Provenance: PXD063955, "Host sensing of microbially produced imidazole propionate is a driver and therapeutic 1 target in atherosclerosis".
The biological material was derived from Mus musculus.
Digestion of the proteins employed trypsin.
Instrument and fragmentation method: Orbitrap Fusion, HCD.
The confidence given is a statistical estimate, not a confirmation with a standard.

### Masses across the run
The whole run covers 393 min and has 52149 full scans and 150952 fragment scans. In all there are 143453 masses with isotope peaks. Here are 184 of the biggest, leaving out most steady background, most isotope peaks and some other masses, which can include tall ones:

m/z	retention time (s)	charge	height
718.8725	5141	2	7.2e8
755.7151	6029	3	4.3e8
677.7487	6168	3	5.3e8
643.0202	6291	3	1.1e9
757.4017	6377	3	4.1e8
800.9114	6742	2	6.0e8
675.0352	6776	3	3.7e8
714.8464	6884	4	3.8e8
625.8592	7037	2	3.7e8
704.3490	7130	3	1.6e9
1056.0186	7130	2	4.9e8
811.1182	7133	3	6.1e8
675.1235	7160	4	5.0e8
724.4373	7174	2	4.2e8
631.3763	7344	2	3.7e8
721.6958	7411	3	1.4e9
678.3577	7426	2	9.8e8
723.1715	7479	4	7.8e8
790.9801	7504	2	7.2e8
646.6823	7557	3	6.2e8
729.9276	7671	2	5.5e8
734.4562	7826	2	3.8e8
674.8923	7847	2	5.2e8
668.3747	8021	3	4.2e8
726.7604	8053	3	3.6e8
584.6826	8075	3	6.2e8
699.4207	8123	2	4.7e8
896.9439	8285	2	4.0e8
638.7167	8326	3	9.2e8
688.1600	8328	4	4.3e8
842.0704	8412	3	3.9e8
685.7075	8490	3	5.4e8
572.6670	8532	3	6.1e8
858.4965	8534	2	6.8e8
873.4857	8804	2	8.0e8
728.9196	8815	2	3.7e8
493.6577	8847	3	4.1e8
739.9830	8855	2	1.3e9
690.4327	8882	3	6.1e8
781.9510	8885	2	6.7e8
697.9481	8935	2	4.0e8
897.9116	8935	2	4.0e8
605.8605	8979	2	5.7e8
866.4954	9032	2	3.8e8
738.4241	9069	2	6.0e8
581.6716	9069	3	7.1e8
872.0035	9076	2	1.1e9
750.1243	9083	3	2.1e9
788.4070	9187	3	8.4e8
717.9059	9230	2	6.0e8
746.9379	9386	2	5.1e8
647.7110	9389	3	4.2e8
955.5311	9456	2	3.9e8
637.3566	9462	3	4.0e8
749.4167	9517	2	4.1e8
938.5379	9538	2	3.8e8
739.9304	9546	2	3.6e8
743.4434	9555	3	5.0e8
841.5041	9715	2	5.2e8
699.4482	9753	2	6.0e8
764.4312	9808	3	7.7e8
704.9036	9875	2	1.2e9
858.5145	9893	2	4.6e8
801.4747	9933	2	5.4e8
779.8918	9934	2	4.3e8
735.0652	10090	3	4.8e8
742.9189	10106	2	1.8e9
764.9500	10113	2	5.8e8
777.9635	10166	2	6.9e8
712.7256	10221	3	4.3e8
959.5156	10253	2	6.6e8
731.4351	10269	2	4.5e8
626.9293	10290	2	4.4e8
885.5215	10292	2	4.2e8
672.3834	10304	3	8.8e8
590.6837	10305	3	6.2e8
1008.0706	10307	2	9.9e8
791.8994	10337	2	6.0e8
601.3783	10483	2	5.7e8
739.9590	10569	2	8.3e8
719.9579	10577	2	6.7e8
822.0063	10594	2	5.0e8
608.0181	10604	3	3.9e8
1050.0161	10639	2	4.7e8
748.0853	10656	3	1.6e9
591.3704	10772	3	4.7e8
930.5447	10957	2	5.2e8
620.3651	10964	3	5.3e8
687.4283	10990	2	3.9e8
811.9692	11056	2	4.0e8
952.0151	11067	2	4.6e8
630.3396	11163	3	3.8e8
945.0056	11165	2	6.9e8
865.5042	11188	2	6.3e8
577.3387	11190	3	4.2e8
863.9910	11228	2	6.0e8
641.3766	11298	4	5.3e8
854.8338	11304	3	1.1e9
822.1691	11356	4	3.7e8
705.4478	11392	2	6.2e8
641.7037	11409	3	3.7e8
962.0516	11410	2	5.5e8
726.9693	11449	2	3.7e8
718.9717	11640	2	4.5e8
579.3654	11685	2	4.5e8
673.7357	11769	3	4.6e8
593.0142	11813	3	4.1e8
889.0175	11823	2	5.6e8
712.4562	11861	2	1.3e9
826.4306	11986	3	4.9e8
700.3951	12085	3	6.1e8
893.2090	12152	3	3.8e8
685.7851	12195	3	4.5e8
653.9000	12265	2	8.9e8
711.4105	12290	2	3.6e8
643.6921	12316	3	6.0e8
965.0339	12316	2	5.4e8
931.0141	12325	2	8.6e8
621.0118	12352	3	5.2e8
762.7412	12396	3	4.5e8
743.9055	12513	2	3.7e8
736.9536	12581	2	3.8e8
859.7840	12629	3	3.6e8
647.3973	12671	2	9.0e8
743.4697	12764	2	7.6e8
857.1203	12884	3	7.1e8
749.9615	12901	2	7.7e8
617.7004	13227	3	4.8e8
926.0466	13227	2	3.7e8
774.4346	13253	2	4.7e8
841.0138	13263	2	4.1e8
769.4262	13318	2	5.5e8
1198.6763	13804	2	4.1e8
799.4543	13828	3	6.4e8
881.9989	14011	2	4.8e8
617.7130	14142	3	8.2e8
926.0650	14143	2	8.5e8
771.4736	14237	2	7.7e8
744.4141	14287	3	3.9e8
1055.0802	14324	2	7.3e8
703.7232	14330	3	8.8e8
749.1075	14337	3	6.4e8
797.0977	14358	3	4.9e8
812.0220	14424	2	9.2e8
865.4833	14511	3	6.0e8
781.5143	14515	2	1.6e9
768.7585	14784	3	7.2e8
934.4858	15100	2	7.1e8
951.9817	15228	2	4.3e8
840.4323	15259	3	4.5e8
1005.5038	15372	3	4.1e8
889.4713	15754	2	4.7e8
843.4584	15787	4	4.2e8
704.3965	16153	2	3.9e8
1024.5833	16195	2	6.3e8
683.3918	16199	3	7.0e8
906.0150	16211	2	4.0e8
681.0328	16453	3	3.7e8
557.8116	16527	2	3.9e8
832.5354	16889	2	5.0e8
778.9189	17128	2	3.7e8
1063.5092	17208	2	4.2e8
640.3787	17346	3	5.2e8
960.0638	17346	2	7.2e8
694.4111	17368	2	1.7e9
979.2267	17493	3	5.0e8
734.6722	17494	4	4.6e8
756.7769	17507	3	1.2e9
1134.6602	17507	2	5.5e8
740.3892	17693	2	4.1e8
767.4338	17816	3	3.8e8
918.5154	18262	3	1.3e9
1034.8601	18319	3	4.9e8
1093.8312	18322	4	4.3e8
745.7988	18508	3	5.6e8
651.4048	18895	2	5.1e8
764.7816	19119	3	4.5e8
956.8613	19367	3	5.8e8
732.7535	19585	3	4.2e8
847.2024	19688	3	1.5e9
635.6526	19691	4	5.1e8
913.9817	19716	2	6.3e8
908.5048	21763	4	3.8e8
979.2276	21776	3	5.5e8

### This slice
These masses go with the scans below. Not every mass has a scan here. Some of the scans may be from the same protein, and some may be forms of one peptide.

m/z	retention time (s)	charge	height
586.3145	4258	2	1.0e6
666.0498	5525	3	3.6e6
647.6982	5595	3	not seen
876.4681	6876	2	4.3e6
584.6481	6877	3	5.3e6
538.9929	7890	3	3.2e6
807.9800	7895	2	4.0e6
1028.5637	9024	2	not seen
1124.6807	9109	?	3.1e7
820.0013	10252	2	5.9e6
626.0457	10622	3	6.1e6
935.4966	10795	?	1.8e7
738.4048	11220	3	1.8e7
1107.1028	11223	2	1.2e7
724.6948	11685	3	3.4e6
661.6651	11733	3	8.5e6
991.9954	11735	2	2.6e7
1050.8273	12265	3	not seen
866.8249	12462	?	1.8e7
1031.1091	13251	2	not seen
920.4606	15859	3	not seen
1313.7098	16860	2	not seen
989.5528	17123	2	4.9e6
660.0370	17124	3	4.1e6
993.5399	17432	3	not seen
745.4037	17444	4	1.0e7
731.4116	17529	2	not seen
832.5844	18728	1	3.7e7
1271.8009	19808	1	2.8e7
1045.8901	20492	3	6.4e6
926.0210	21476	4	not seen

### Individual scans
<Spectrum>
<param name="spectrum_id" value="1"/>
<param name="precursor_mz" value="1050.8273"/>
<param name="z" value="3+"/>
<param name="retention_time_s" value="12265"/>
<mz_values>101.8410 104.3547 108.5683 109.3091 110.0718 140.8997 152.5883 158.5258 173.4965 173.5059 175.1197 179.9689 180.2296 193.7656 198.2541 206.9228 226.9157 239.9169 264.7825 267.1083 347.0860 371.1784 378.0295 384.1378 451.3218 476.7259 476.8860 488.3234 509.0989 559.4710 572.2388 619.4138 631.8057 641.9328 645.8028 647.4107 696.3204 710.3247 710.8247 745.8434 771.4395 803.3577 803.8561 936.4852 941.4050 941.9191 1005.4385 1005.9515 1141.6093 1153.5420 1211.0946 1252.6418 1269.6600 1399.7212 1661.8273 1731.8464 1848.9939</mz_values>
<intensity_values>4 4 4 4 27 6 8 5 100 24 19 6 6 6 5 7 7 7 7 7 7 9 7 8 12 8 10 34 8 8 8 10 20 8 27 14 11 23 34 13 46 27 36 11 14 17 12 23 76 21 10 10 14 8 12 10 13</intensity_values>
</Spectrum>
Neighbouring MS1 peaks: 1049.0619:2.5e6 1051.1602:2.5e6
Proposed sequence: [TMTpro]-TAGLC[Carbamidomethyl]EGC[Carbamidomethyl]HEADFEQPC[Carbamidomethyl]LPADSLLR
Assignment confidence: almost certain, 99%
Also possible: nothing close
From: Ubiquitin carboxyl-terminal hydrolase 10 (Usp10, P52479)
Explained peaks: 1141.6093 y10, 771.4395 y7, 803.8561 b12^2 iso1, 488.3234 y4, 710.8247 b10^2 iso1, 803.3577 b12^2, 110.0718 H immonium, 645.8028 b9^2, 710.3247 b10^2, 1153.5420 b8, 175.1197 y1, 647.4107 b4, 941.4050 b14^2, 1269.6600 y11, 745.8434 b11^2, 1005.4385 b15^2, 936.4852 b6, 619.4138 a4, 1252.6418 y11-17, 1731.8464 y15, 371.1784 int. PC[Carbamidomethyl]L, 267.1083 int. HE

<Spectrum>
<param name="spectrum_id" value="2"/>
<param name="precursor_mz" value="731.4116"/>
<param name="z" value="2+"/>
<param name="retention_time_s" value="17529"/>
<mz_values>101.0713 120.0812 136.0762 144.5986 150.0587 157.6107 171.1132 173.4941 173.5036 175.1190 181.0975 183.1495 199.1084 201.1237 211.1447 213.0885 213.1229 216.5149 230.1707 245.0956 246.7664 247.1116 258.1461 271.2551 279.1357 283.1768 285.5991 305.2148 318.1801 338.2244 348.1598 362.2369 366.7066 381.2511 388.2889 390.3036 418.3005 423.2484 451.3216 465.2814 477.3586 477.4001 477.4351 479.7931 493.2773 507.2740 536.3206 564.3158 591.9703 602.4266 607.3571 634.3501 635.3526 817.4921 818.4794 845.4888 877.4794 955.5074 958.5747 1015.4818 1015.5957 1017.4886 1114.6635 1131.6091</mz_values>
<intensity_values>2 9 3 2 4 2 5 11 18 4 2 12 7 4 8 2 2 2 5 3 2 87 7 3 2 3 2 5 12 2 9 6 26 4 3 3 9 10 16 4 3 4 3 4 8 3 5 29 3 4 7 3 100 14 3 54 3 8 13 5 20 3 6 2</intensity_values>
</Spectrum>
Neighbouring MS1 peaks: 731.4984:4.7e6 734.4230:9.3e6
Proposed sequence: [TMTpro]-GMAAPIIGVTPM
Assignment confidence: almost certain, 99%
Also possible: nothing close
From: Mitochondrial carnitine/acylcarnitine carrier protein (Slc25a20, Q9Z2Z6)
Explained peaks: 635.3526 b4, 247.1116 y2, 845.4888 b6, 564.3158 b3, 1015.5957 b8, 817.4921 a6, 958.5747 b7, 183.1495 int. PI-28, 348.1598 y3, 211.1447 int. PI, 493.2773 b2, 258.1461 int. GVT, 199.1084 int. TP, 607.3571 a4, 362.2369 b1, 1114.6635 b9, 171.1132 int. IG, 536.3206 a3, 305.2148 cleaved tag, 150.0587 y1, 465.2814 a2, 201.1237 int. VT, 381.2511 int. PIIG, 181.0975 int. TP-18

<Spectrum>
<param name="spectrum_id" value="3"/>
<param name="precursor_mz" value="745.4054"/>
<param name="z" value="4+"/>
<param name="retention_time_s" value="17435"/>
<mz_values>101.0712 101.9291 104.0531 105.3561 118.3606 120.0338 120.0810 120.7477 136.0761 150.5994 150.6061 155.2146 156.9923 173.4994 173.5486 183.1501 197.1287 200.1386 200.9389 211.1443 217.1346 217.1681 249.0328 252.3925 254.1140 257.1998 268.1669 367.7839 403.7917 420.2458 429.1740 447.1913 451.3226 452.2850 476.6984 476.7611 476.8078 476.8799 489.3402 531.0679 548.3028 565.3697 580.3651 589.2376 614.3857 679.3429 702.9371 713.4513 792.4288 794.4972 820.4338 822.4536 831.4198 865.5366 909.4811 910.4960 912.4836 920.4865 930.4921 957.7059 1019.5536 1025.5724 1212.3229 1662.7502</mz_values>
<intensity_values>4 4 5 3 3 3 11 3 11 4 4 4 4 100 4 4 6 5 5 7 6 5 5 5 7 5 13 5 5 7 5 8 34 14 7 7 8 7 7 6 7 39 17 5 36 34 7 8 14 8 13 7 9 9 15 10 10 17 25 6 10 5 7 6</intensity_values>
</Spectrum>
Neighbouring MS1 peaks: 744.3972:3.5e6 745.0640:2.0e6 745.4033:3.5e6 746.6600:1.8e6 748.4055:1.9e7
Proposed sequence: [TMTpro]-DQMLQVQNSTEPDPLLATLEK[TMTpro]
Assignment confidence: almost certain, 99%
Also possible: nothing close
From: Serine/threonine-protein phosphatase 6 regulatory subunit 3 (Ppp6r3, Q922D4)
Explained peaks: 451.3226 y1, 679.3429 b3, 580.3651 y2, 920.4865 b5, 792.4288 b4, 1019.5536 b6, 865.5366 y5, 794.4972 y4, 548.3028 b2, 420.2458 b1, 104.0531 M immonium, 101.0712 Q immonium

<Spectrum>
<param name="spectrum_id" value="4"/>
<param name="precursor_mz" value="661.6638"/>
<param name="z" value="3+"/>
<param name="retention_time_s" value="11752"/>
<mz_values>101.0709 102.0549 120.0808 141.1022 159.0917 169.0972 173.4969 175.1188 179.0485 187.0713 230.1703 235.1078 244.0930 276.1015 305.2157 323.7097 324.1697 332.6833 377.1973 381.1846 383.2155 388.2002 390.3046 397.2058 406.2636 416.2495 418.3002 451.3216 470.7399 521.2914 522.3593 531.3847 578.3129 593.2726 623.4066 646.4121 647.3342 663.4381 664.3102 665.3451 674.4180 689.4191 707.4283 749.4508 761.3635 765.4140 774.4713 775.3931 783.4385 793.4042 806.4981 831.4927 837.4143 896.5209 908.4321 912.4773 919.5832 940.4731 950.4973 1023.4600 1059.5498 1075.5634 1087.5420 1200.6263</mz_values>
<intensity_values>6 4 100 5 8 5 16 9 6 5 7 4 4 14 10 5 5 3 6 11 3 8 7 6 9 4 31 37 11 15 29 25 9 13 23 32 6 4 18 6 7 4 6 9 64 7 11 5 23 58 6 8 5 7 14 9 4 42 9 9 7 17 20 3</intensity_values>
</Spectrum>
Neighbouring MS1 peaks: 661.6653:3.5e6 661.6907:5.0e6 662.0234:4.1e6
Proposed sequence: [TMTpro]-ILDQGEDFPASEMAR
Assignment confidence: almost certain, 99%
Also possible: nothing close
From: Endoplasmic reticulum resident protein 29 (Erp29, P57759)
Explained peaks: 120.0808 F immonium, 761.3635 y7, 646.4121 b3, 418.3002 b1, 531.3847 b2, 664.3102 y6, 1075.5634 b7, 908.4321 y8, 593.2726 y5, 774.4713 b4, 381.1846 y7^2, 305.2157 cleaved tag, 1023.4600 y9, 175.1188 y1, 831.4927 b5, 390.3046 a1, 101.0709 Q immonium, 377.1973 y3, 187.0713 int. GE, 141.1022 int. PA-28, 169.0972 int. PA, 244.0930 int. DQ, 102.0549 E immonium

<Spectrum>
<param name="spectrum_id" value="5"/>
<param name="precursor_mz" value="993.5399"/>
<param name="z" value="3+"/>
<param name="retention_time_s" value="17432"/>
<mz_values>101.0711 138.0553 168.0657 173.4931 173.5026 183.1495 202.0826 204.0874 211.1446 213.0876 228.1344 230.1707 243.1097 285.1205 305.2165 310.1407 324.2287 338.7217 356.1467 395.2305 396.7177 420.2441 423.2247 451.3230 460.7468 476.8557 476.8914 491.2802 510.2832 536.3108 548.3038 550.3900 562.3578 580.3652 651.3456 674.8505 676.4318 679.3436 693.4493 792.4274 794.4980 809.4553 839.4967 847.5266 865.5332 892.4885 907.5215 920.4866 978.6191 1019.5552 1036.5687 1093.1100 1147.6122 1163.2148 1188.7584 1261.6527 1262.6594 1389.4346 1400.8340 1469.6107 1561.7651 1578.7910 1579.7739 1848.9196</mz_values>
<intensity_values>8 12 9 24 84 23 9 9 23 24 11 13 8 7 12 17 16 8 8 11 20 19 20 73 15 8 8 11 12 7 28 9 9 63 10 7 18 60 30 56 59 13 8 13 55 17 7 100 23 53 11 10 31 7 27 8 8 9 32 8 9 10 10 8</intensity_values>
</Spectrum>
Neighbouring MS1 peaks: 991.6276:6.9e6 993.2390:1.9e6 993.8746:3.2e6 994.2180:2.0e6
Same neutral mass as scan 3, at another charge and at about the same time. Shared peaks include that scan's b3, b4, b5, b6, y1, y2, y4 and y5.
Proposed sequence: [TMTpro]-DQMLQVQNSTEPDPLLATLEK[TMTpro]
Assignment confidence: almost certain, 99%
Also possible: nothing close
From: Serine/threonine-protein phosphatase 6 regulatory subunit 3 (Ppp6r3, Q922D4)
Explained peaks: 920.4866 b5, 451.3230 y1, 580.3652 y2, 679.3436 b3, 794.4980 y4, 792.4274 b4, 865.5332 y5, 1019.5552 b6, 1400.8340 y10, 1147.6122 b7, 693.4493 y3, 548.3038 b2, 1188.7584 y8, 213.0876 int. PD, 183.1495 int. PL-28, 978.6191 y6, 211.1446 int. PL, 423.2247 int. PDPL, 420.2441 b1, 310.1407 int. PDP, 892.4885 a5, 324.2287 int. PLL, 847.5266 y5-18, 305.2165 cleaved tag, 228.1344 int. QV, 651.3456 a3, 1578.7910 b11, 1561.7651 b11-17, 562.3578 y2-18, 202.0826 int. NS, 1262.6594 b8 iso1, 101.0711 Q immonium, 243.1097 int. QN, 1261.6527 b8, 536.3108 int. PDPLL

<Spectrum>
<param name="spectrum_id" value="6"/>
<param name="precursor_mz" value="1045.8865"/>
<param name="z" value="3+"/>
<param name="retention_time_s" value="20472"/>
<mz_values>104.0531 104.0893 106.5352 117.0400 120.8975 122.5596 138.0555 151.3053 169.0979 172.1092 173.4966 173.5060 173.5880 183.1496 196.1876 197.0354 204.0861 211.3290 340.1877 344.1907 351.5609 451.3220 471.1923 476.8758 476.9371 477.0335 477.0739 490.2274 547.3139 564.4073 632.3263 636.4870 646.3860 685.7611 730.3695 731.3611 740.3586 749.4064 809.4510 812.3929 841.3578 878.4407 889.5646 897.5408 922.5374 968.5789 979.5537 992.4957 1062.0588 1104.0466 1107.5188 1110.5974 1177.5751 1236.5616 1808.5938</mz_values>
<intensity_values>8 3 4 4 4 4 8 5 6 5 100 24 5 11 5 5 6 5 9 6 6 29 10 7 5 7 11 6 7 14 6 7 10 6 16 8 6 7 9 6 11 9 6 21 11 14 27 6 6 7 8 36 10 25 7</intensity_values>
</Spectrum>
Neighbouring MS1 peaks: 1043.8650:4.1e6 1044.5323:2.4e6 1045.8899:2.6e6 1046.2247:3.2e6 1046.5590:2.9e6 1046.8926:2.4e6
Proposed sequence: [TMTpro]-GQGVYLGMPGC[Carbamidomethyl]LPAYDALAGEFIK[TMTpro]
Assignment confidence: highly likely, 90%
Also possible: nothing close
From: Endoplasmic reticulum resident protein 29 (Erp29, P57759)
Explained peaks: 1110.5974 b8, 451.3220 y1, 979.5537 b7, 897.5408 y5, 564.4073 y2, 968.5789 y6, 922.5374 b6, 646.3860 b4, 809.4510 b5, 104.0531 M immonium, 547.3139 b3

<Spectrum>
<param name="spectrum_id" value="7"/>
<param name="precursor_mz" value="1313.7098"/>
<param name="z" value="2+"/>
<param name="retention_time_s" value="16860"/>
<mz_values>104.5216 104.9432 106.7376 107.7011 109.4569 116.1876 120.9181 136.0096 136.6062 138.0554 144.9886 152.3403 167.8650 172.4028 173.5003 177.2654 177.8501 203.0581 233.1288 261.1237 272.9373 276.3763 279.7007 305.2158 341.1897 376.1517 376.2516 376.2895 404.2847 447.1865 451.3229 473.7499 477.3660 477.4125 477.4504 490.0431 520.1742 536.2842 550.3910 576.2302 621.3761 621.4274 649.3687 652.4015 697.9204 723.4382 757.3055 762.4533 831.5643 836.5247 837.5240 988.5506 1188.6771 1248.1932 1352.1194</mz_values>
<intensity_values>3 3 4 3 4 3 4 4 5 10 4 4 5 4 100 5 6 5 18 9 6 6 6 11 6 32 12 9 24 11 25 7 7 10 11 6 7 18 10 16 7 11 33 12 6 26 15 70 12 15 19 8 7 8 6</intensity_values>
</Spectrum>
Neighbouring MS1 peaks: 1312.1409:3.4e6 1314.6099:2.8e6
Proposed sequence: [TMTpro]-VTFALPDDEAEDTSPLAVK[TMTpro]
Assignment confidence: highly likely, 90%
Also possible: nothing close
From: U3 small nucleolar ribonucleoprotein protein MPP10 (Mphosph10, Q810V0)
Explained peaks: 723.4382 b4, 451.3229 y1, 404.2847 b1, 836.5247 b5, 652.4015 b3, 831.5643 y5, 621.4274 y3, 305.2158 cleaved tag, 550.3910 y2, 376.2895 a1

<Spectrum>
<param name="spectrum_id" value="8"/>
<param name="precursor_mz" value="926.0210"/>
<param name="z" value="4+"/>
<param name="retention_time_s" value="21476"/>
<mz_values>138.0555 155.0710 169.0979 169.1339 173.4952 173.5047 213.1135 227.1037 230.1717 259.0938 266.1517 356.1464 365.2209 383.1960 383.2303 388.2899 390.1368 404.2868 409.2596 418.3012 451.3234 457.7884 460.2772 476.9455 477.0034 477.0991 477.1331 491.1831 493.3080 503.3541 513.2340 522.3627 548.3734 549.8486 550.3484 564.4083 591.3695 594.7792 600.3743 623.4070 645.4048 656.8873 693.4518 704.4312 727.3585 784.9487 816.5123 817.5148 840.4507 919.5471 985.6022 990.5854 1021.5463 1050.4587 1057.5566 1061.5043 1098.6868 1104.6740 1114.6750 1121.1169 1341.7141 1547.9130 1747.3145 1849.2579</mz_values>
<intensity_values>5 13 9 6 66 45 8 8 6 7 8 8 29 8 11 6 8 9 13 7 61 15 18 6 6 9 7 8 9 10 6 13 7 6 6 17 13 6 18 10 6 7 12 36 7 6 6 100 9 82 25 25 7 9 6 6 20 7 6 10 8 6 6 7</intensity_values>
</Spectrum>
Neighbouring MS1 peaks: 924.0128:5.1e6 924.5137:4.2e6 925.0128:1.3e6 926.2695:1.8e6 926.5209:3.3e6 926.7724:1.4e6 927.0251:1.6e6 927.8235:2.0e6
Proposed sequence: [TMTpro]-VVSNLPAITMEEVAPVSVSDAALLAPEEIK[TMTpro]
Assignment confidence: highly likely, 90%
Also possible: nothing close
From: U3 small nucleolar ribonucleoprotein protein MPP10 (Mphosph10, Q810V0)
Explained peaks: 817.5148 b5, 919.5471 y5, 451.3234 y1, 704.4312 b4, 985.6022 b7, 990.5854 y6, 1098.6868 b8, 460.2772 y5^2, 564.4083 y2, 693.4518 y3, 383.2303 int. PAIT, 503.3541 b2, 404.2868 b1, 169.0979 int. PA, 356.1464 int. PEE, 491.1831 int. TMEE, 227.1037 int. PE, 390.1368 int. MEE, 259.0938 int. EE

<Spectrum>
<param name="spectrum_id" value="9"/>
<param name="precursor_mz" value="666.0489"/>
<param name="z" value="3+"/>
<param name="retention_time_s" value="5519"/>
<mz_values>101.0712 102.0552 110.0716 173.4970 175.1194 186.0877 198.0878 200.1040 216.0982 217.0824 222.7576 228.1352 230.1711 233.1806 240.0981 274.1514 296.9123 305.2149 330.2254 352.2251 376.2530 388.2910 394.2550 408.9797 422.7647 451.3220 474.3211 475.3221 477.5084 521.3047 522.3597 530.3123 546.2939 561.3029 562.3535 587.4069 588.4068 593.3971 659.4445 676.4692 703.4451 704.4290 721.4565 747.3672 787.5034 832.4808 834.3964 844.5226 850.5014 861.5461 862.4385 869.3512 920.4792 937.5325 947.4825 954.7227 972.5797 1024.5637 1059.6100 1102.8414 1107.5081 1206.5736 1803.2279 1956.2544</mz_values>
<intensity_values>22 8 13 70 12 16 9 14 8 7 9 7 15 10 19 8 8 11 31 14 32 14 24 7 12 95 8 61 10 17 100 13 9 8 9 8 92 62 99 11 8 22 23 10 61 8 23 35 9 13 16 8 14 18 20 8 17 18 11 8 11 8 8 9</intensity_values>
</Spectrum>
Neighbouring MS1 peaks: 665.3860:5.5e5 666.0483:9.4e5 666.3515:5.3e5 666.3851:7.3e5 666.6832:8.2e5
Proposed sequence: [TMTpro]-AVLAQGQSSEQAAK[TMTpro]
Assignment confidence: almost certain, 99%
Also possible: nothing close
From: Protein deacetylase HDAC6 (Hdac6, Q9Z2V5)
Explained peaks: 522.3597 y2, 659.4445 b4, 451.3220 y1, 588.4068 b3, 593.3971 y3, 787.5034 b5, 475.3221 b2, 844.5226 b6, 376.2530 b1, 721.4565 y4, 704.4290 y4-17, 101.0712 Q immonium, 937.5325 y6, 1024.5637 y7, 972.5797 b7, 186.0877 int. QG, 200.1040 int. AQ, 1059.6100 b8, 305.2149 cleaved tag, 198.0878 int. QS-18, 850.5014 y5, 832.4808 y5-18, 216.0982 int. QS, 102.0552 E immonium, 703.4451 y4-18, 217.0824 int. SE

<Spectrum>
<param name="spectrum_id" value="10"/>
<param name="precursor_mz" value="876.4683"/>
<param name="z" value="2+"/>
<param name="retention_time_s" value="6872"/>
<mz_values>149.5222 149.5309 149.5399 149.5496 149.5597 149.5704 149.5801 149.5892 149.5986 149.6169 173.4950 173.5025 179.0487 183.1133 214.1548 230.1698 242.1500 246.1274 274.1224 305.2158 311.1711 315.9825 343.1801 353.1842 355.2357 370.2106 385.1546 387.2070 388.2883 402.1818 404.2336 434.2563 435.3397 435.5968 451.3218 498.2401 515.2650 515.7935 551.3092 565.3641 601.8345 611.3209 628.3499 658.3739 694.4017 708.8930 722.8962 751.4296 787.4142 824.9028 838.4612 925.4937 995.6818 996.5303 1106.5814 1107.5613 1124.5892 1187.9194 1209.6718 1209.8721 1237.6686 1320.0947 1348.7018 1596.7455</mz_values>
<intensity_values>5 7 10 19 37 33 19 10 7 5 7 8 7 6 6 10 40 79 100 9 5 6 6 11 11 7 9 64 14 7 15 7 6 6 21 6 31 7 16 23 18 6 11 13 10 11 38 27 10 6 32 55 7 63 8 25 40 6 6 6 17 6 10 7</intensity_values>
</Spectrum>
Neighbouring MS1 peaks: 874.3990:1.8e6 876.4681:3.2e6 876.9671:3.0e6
Proposed sequence: C[Carbamidomethyl]LLQIQASSGENK[TMTpro]
Assignment confidence: almost certain, 99%
Also possible: nothing close
From: Mitochondrial carnitine/acylcarnitine carrier protein (Slc25a20, Q9Z2Z6)
Explained peaks: 274.1224 b2, 246.1274 a2, 387.2070 b3, 996.5303 y7, 925.4937 y6, 1124.5892 y8, 242.1500 int. LQ, 838.4612 y5, 515.2650 b4, 751.4296 y4, 1107.5613 y8-17, 565.3641 y2, 451.3218 y1, 1237.6686 y9, 628.3499 b5, 355.2357 int. LLQ, 1348.7018 y10-17, 694.4017 y3, 305.2158 cleaved tag, 1106.5814 y8-18, 370.2106 int. QIQ, 498.2401 b4-17, 214.1548 int. LQ-28, 611.3209 b5-17

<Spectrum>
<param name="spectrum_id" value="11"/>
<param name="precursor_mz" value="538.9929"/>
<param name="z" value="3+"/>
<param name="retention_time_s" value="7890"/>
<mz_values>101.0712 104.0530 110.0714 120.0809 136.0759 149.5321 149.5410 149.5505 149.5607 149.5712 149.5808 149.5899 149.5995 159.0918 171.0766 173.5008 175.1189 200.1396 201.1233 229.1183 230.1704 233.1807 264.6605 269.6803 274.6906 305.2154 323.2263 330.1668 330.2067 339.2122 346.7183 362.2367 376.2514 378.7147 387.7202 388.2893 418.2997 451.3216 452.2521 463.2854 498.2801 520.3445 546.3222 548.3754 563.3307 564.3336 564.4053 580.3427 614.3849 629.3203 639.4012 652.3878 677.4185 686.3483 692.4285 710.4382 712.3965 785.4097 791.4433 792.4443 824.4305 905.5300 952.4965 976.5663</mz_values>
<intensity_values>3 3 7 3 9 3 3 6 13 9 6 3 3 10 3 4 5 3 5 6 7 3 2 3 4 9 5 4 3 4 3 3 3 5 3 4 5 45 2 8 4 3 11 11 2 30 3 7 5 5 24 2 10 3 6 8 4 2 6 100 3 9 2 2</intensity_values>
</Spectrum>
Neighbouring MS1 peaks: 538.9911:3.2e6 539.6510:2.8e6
Proposed sequence: [TMTpro]-GTTLDLATSK[TMTpro]
Assignment confidence: almost certain, 99%
Also possible: nothing close
From: Protein deacetylase HDAC6 (Hdac6, Q9Z2V5)
Explained peaks: 792.4443 b5, 451.3216 y1, 564.3336 b3, 639.4012 y3, 546.3222 b3-18, 677.4185 b4, 305.2154 cleaved tag, 905.5300 b6, 463.2854 b2, 710.4382 y4, 229.1183 int. LD, 692.4285 y4-18, 201.1233 int. LD-28, 330.1668 int. TLD, 362.2367 b1, 269.6803 y2^2, 520.3445 y2-18, 346.7183 y4-18^2, 976.5663 b7

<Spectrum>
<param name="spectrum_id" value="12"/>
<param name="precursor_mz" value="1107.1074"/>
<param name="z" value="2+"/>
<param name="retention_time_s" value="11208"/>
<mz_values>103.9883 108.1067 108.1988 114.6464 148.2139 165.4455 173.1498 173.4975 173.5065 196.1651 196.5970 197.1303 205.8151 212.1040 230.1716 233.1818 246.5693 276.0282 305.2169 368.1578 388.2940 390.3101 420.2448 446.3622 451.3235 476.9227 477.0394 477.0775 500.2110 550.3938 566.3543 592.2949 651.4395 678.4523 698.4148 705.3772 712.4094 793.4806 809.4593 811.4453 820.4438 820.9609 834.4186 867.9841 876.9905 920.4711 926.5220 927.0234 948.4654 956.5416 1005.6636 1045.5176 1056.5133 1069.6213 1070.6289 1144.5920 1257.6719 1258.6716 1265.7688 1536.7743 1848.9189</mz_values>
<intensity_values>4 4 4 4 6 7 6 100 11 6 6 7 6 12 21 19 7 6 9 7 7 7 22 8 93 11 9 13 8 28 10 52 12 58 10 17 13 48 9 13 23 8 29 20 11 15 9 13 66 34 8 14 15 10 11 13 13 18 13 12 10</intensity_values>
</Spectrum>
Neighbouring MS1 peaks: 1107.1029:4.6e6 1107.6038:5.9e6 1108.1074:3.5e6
Proposed sequence: [TMTpro]-DGDLENPVLYN[Deamidated]GAVK[TMTpro]
Assignment confidence: almost certain, 99%
Also possible: nothing close
From: Endoplasmic reticulum resident protein 29 (Erp29, P57759)
Explained peaks: 451.3235 y1, 948.4654 b6, 678.4523 y4, 592.2949 b3, 793.4806 y5, 956.5416 y6, 834.4186 b5, 550.3938 y2, 420.2448 b1, 1258.6716 b9 iso1, 705.3772 b4, 920.4711 a6, 1045.5176 b7, 1257.6719 b9, 1144.5920 b8, 212.1040 int. NP, 1070.6289 y7 iso1, 1069.6213 y7, 305.2169 cleaved tag, 197.1303 int. PV

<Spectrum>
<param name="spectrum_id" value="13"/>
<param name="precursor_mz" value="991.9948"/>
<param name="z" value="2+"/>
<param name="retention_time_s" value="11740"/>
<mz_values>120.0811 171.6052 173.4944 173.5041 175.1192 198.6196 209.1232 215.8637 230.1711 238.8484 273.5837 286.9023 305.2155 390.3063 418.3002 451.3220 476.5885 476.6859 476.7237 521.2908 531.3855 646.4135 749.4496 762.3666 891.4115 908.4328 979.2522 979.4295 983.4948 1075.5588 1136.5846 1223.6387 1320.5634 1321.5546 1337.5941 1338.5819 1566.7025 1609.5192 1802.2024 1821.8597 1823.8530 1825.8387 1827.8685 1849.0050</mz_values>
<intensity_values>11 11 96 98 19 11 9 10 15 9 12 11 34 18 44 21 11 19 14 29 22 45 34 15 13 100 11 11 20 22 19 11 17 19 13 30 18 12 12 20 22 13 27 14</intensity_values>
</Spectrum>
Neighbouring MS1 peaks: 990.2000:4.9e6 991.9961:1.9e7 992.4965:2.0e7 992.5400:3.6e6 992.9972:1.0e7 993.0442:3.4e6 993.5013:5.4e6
The same neutral mass as scan 4, in a different charge state and at about the same time. Shared peaks include scan 4's b1, b2, b3, b7, y1 and y8.
Proposed sequence: [TMTpro]-ILDQGEDFPASEMAR
Assignment confidence: highly likely, 90%
Also possible: nothing close
From: Endoplasmic reticulum resident protein 29 (Erp29, P57759)
Explained peaks: 908.4328 y8, 646.4135 b3, 418.3002 b1, 305.2155 cleaved tag, 531.3855 b2, 1075.5588 b7, 983.4948 prec-17^2, 175.1192 y1, 390.3063 a1, 1320.5634 y12-17, 1337.5941 y12, 891.4115 y8-17, 120.0811 F immonium

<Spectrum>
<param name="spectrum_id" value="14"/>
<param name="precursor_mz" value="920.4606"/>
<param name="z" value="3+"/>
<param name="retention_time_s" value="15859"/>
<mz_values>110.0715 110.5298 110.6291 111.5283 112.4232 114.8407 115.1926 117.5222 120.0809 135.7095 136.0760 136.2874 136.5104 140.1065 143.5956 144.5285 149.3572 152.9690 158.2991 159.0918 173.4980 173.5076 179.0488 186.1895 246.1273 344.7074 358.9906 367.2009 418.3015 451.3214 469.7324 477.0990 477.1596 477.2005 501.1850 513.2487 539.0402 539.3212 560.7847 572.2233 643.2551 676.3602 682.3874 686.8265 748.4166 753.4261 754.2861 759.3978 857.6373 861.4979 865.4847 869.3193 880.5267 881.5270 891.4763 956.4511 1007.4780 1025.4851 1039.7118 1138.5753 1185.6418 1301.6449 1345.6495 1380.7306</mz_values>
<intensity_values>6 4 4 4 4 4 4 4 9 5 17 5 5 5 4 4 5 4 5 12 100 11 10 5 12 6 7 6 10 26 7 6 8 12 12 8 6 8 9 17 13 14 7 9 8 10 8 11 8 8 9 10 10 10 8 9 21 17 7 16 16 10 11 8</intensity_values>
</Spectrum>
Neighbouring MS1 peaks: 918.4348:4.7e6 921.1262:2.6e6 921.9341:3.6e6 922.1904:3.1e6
Proposed sequence: [TMTpro]-EGANFDSIYIC[Carbamidomethyl]PSTFAC[Carbamidomethyl]AK[TMTpro]
Assignment confidence: almost certain, 99%
Also possible: nothing close
From: Protein deacetylase HDAC6 (Hdac6, Q9Z2V5)
Explained peaks: 451.3214 y1, 1007.4780 b7-18, 136.0760 Y immonium, 1025.4851 b7, 1138.5753 b8, 1185.6418 y8, 676.3602 b4, 1345.6495 y9, 753.4261 y4, 1301.6449 b9, 120.0809 F immonium, 682.3874 y3

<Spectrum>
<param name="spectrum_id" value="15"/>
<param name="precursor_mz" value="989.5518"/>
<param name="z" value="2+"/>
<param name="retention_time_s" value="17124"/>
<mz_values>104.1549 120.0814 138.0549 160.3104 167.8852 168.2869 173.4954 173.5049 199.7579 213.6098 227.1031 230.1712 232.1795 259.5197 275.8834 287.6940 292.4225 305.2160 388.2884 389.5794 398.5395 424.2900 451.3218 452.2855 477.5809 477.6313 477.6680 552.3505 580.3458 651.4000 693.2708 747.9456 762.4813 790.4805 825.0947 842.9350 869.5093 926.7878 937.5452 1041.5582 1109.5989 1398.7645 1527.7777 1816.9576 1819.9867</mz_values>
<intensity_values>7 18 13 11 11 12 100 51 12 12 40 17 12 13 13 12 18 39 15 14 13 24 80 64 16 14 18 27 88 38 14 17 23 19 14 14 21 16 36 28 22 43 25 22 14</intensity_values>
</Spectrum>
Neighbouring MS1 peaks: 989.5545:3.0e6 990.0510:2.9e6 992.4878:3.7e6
Proposed sequence: [TMTpro]-FQPLFGDFAAEK[TMTpro]
Assignment confidence: almost certain, 99%
Also possible: nothing close
From: Ribosome biogenesis regulatory protein homolog (Rrs1, Q9CYH6)
Explained peaks: 580.3458 b2, 451.3218 y1, 452.2855 b1, 305.2160 cleaved tag, 651.4000 y3, 937.5452 b5, 1041.5582 y7, 552.3505 a2, 1527.7777 b11, 424.2900 a1, 762.4813 a4, 1109.5989 b7, 869.5093 y5, 790.4805 b4, 120.0814 F immonium

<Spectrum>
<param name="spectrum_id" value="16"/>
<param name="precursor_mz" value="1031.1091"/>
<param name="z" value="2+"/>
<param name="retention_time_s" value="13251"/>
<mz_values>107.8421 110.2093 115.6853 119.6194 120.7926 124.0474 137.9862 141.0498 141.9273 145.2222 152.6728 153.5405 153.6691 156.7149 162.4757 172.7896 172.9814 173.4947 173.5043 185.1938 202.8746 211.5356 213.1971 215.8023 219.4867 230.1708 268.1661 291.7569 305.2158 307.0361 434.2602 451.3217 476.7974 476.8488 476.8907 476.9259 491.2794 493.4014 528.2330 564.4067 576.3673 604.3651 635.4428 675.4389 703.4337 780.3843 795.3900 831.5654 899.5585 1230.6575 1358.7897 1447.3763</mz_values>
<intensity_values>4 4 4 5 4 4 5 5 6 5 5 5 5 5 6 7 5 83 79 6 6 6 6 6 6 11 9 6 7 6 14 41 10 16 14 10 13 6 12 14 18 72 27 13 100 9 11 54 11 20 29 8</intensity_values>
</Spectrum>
Proposed sequence: [TMTpro]-EGLVPVSEDPVAIK[TMTpro]
Assignment confidence: almost certain, 99%
Also possible: nothing close
From: Ubiquitin carboxyl-terminal hydrolase 10 (Usp10, P52479)
Explained peaks: 703.4337 b4, 604.3651 b3, 831.5654 y5, 451.3217 y1, 1358.7897 y10, 635.4428 y3, 1230.6575 b9, 576.3673 a3, 434.2602 b1, 564.4067 y2, 491.2794 b2, 675.4389 a4, 528.2330 int. PVSED, 899.5585 b6, 268.1661 int. PVA, 305.2158 cleaved tag

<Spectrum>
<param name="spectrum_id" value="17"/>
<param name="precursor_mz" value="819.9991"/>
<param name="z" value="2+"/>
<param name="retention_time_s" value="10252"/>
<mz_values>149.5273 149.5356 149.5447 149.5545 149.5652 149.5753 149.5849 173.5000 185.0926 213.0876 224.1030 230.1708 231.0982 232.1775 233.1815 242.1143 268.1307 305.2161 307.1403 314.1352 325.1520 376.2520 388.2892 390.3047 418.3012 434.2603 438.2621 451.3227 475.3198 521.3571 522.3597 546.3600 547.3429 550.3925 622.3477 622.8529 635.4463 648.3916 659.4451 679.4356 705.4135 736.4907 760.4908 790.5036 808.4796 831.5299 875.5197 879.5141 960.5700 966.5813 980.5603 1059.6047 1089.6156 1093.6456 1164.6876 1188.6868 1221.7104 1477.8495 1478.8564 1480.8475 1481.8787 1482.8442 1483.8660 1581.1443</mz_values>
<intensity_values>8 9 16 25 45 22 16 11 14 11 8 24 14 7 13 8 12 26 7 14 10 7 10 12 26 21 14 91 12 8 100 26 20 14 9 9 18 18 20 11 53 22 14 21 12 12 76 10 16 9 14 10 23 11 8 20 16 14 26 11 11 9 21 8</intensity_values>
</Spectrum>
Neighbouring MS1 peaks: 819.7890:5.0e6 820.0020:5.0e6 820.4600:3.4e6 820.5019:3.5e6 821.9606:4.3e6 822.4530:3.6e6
Proposed sequence: [TMTpro]-LGALTAEEVK[TMTpro]
Assignment confidence: almost certain, 99%
Also possible: nothing close
From: KRR1 small subunit processome component homolog (Krr1, Q8BGA5)
Explained peaks: 451.3227 y1, 305.2161 cleaved tag, 418.3012 b1, 546.3600 b3, 1089.6156 b8, 1188.6868 b9, 659.4451 b4, 960.5700 b7, 1221.7104 y9, 550.3925 y2, 760.4908 b5, 980.5603 y6, 831.5299 b6, 475.3198 b2, 808.4796 y4, 390.3047 a1, 679.4356 y3, 1093.6456 y7, 879.5141 y5, 1164.6876 y8
Looks chimeric with: [TMTpro]-EITGIGPSTTTETETIAK[TMTpro] [z=3] - 522.3597 y2, 547.3429 b2, 635.4463 y3, 648.3916 b3, 705.4135 b4, 736.4907 y4, 875.5197 b6, 966.5813 y6, 1059.6047 b8

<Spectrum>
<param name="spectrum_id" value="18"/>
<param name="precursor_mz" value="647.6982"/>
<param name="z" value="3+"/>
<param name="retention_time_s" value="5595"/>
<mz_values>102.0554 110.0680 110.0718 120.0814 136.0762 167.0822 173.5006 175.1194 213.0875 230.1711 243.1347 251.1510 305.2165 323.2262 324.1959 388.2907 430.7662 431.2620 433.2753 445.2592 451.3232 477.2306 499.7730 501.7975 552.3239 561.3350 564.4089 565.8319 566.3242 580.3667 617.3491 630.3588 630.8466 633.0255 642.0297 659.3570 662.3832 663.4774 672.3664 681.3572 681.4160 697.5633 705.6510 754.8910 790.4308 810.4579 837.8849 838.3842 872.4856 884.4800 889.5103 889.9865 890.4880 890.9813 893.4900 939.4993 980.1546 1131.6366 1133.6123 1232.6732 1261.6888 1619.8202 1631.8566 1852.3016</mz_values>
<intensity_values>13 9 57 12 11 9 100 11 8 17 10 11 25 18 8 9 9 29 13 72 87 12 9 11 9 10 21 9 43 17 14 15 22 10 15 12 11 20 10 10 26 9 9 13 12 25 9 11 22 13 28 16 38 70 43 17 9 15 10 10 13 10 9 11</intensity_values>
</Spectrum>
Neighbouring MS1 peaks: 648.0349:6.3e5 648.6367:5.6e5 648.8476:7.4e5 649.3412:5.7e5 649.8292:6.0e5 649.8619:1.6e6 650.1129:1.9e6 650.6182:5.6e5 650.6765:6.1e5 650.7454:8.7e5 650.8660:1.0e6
Proposed sequence: [TMTpro]-RGELEIEETEK[TMTpro]
Assignment confidence: almost certain, 99%
Also possible: nothing close
From: Claspin (Clspn, Q80YR7)
Explained peaks: 451.3232 y1, 445.2592 b5^2, 566.3242 b7^2, 889.5103 b5, 681.4160 y3, 305.2165 cleaved tag, 810.4579 y4, 630.8466 b8^2, 872.4856 b5-17, 580.3667 y2, 939.4993 y5, 1131.6366 b7, 630.3588 b3-17, 642.0297 prec-17^3, 102.0554 E immonium, 501.7975 b6^2, 672.3664 b9-18^2, 324.1959 b3^2

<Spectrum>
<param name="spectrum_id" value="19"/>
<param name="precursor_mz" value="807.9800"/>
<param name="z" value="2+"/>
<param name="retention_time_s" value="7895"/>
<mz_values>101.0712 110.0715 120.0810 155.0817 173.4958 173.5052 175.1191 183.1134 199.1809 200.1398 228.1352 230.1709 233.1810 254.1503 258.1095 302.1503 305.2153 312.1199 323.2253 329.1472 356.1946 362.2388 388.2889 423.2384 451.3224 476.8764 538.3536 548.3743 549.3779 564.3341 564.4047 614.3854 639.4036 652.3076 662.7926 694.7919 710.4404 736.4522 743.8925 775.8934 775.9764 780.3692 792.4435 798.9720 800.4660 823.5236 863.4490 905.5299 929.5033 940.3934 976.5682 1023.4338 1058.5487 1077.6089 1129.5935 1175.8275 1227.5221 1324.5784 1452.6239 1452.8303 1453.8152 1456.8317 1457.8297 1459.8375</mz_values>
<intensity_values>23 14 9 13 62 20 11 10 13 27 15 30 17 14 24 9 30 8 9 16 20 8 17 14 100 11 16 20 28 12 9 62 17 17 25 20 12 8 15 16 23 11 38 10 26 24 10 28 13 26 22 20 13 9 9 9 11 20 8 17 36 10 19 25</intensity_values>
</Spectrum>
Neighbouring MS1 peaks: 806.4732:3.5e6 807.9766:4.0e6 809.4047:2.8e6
The same neutral mass as scan 11, at another charge and at about the same time. Recurring here: scan 11's b1, b3, b5, b6, b7, y1, y3 and y4.
Proposed sequence: [TMTpro]-GTTLDLATSK[TMTpro]
Assignment confidence: almost certain, 99%
Also possible: nothing close
From: Protein deacetylase HDAC6 (Hdac6, Q9Z2V5)
Explained peaks: 451.3224 y1, 792.4435 b5, 305.2153 cleaved tag, 905.5299 b6, 823.5236 y5, 976.5682 b7, 639.4036 y3, 538.3536 y2, 710.4404 y4, 564.3341 b3, 1077.6089 b8, 362.2388 b1

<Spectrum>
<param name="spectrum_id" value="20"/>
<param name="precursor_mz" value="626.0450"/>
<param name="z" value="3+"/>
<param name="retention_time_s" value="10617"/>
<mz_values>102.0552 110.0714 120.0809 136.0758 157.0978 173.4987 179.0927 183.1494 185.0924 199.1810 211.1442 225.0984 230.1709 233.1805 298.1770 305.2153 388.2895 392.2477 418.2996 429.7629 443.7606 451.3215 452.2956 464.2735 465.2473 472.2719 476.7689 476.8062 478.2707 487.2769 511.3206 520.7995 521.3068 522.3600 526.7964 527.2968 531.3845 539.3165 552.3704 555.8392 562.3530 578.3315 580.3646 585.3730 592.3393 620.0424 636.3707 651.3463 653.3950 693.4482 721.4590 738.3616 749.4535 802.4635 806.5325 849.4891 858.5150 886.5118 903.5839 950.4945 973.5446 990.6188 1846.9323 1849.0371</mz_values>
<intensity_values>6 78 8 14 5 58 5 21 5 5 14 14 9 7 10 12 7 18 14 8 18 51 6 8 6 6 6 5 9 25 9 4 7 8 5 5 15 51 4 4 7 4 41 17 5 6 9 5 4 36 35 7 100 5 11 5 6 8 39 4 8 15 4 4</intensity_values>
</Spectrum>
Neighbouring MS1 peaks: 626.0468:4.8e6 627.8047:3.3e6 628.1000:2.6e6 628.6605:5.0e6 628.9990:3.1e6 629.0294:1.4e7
Proposed sequence: unassigned

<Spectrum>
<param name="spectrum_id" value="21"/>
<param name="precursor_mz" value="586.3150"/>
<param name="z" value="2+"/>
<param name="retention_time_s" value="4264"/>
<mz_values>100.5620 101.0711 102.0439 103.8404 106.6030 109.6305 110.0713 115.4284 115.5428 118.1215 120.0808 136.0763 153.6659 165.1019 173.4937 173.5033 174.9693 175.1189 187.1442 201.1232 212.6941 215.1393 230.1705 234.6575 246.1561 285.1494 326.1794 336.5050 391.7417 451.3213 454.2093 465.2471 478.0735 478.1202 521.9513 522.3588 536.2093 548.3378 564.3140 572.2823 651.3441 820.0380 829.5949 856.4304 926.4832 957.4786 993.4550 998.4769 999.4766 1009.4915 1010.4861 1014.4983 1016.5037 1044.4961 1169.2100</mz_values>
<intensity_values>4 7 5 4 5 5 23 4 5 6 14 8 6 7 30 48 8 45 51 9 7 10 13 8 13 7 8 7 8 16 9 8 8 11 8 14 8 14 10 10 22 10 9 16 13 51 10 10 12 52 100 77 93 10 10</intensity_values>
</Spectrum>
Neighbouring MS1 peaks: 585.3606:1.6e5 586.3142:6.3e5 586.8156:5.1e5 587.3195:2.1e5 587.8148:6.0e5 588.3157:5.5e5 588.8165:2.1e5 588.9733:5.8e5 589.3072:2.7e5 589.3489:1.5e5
Proposed sequence: [TMTpro]-C[Carbamidomethyl]VSFQAR
Assignment confidence: highly likely, 90%
Also possible: nothing close
From: Protein deacetylase HDAC6 (Hdac6, Q9Z2V5)
Explained peaks: 175.1189 y1, 651.3441 b3, 120.0808 F immonium, 246.1561 y2, 926.4832 b5, 564.3140 b2, 465.2471 b1, 101.0711 Q immonium

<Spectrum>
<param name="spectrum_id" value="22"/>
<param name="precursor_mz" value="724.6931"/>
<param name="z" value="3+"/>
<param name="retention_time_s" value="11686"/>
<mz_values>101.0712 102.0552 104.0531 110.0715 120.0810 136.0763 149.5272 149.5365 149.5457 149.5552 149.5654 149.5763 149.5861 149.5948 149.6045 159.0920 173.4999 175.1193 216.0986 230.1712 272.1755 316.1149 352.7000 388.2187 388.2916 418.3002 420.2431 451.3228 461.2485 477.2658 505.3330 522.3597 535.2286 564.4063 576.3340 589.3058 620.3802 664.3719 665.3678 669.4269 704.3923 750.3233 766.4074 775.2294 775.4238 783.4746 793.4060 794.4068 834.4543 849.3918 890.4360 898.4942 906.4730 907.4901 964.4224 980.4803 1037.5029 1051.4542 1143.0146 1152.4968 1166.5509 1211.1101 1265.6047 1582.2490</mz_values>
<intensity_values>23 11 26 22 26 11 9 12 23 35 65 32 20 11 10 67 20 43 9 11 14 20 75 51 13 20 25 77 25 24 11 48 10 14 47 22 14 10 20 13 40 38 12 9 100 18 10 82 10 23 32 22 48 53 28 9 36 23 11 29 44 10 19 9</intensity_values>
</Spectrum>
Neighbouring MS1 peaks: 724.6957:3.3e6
Proposed sequence: [TMTpro]-ISC[Carbamidomethyl]ELLTSDVSQMNDR
Assignment confidence: almost certain, 99%
Also possible: nothing close
From: Serine/threonine-protein phosphatase 6 regulatory subunit 3 (Ppp6r3, Q922D4)
Explained peaks: 794.4068 b4, 907.4901 b5, 175.1193 y1, 750.3233 y6, 1152.4968 y10, 964.4224 y8, 104.0531 M immonium, 101.0712 Q immonium, 1051.4542 y9, 849.3918 y7, 665.3678 b3, 418.3002 b1, 766.4074 a4, 102.0552 E immonium, 505.3330 b2, 535.2286 y4

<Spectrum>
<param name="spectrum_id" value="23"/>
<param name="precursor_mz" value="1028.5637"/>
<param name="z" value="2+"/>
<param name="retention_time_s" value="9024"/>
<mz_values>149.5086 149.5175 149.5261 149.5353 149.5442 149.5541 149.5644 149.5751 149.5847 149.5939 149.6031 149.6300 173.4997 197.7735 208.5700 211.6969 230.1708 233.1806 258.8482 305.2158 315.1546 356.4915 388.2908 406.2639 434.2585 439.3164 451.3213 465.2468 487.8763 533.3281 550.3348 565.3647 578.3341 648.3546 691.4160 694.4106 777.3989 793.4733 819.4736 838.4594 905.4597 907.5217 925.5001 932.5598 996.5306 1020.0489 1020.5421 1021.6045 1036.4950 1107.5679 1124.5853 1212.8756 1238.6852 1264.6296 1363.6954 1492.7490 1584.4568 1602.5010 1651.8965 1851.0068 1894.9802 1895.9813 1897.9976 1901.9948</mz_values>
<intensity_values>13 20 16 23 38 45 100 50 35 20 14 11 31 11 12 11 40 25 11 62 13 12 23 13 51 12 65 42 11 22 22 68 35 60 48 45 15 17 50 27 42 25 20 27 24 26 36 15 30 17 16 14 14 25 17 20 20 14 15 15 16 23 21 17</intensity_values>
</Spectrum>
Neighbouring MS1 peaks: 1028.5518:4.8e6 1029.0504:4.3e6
Against scan 10, this peptide measures about 304.19 Da heavier. The peaks in common include that scan's y1, y2, y3, y5, y6, y7 and y8. Moved by the same mass: scan 10's b4 to 819.4736, b5 to 932.5598.
Proposed sequence: [TMTpro]-C[Carbamidomethyl]LLQIQASSGENK[TMTpro]
Assignment confidence: highly likely, 90%
Also possible: nothing close
From: Mitochondrial carnitine/acylcarnitine carrier protein (Slc25a20, Q9Z2Z6)
Explained peaks: 565.3647 y2, 451.3213 y1, 305.2158 cleaved tag, 819.4736 b4, 691.4160 b3, 694.4106 y3, 465.2468 b1, 578.3341 b2, 932.5598 b5, 838.4594 y5, 996.5306 y7, 550.3348 a2, 925.5001 y6, 1107.5679 y8-17, 1124.5853 y8

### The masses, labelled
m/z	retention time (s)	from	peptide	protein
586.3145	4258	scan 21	[TMTpro]-C[Carbamidomethyl]VSFQAR	Hdac6
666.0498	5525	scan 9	[TMTpro]-AVLAQGQSSEQAAK[TMTpro]	Hdac6
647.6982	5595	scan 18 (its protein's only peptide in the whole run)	[TMTpro]-RGELEIEETEK[TMTpro]	Clspn (rests on one peptide)
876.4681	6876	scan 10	C[Carbamidomethyl]LLQIQASSGENK[TMTpro]	Slc25a20
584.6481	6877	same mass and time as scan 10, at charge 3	C[Carbamidomethyl]LLQIQASSGENK[TMTpro]	Slc25a20
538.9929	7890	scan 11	[TMTpro]-GTTLDLATSK[TMTpro]	Hdac6
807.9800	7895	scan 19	[TMTpro]-GTTLDLATSK[TMTpro]	Hdac6
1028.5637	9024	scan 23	[TMTpro]-C[Carbamidomethyl]LLQIQASSGENK[TMTpro]	Slc25a20
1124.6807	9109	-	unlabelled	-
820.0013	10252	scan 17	[TMTpro]-LGALTAEEVK[TMTpro]	Krr1
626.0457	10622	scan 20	unlabelled	-
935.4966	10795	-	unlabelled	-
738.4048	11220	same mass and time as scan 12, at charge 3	[TMTpro]-DGDLENPVLYN[Deamidated]GAVK[TMTpro]	Erp29
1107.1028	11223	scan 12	[TMTpro]-DGDLENPVLYN[Deamidated]GAVK[TMTpro]	Erp29
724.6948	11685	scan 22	[TMTpro]-ISC[Carbamidomethyl]ELLTSDVSQMNDR	Ppp6r3
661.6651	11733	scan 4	[TMTpro]-ILDQGEDFPASEMAR	Erp29
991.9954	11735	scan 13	[TMTpro]-ILDQGEDFPASEMAR	Erp29
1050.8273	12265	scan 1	[TMTpro]-TAGLC[Carbamidomethyl]EGC[Carbamidomethyl]HEADFEQPC[Carbamidomethyl]LPADSLLR	Usp10
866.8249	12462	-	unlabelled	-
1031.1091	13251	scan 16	[TMTpro]-EGLVPVSEDPVAIK[TMTpro]	Usp10
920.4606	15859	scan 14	[TMTpro]-EGANFDSIYIC[Carbamidomethyl]PSTFAC[Carbamidomethyl]AK[TMTpro]	Hdac6
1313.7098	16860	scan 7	[TMTpro]-VTFALPDDEAEDTSPLAVK[TMTpro]	Mphosph10
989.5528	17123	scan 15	[TMTpro]-FQPLFGDFAAEK[TMTpro]	Rrs1
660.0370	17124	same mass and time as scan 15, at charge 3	[TMTpro]-FQPLFGDFAAEK[TMTpro]	Rrs1
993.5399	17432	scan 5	[TMTpro]-DQMLQVQNSTEPDPLLATLEK[TMTpro]	Ppp6r3
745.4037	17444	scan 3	[TMTpro]-DQMLQVQNSTEPDPLLATLEK[TMTpro]	Ppp6r3
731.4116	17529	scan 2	[TMTpro]-GMAAPIIGVTPM	Slc25a20
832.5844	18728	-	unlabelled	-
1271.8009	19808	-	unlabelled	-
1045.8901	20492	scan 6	[TMTpro]-GQGVYLGMPGC[Carbamidomethyl]LPAYDALAGEFIK[TMTpro]	Erp29
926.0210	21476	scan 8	[TMTpro]-VVSNLPAITMEEVAPVSVSDAALLAPEEIK[TMTpro]	Mphosph10

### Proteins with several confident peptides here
- Scans 1 and 16: 2 peptides of Ubiquitin carboxyl-terminal hydrolase 10 (Usp10, P52479). These scans cover residues 235-259 and 376-389 of its 792 residues.
- Scans 2, 10 and 23: 2 peptides of Mitochondrial carnitine/acylcarnitine carrier protein (Slc25a20, Q9Z2Z6). These scans cover residues 74-85 and 136-148 of its 301 residues.
- Scans 3, 5 and 22: 2 peptides of Serine/threonine-protein phosphatase 6 regulatory subunit 3 (Ppp6r3, Q922D4). These scans cover residues 80-95 and 224-244 of its 844 residues.
- Scans 4, 6, 12 and 13: 3 peptides of Endoplasmic reticulum resident protein 29 (Erp29, P57759). These scans cover residues 125-139, 149-172 and 211-225 of its 262 residues.
- Scans 7 and 8: 2 peptides of U3 small nucleolar ribonucleoprotein protein MPP10 (Mphosph10, Q810V0). These scans cover residues 333-351 and 527-556 of its 681 residues.
- Scans 9, 11, 14, 19 and 21: 4 peptides of Protein deacetylase HDAC6 (Hdac6, Q9Z2V5). These scans cover residues 127-133, 561-579 and 902-925 of its 1149 residues.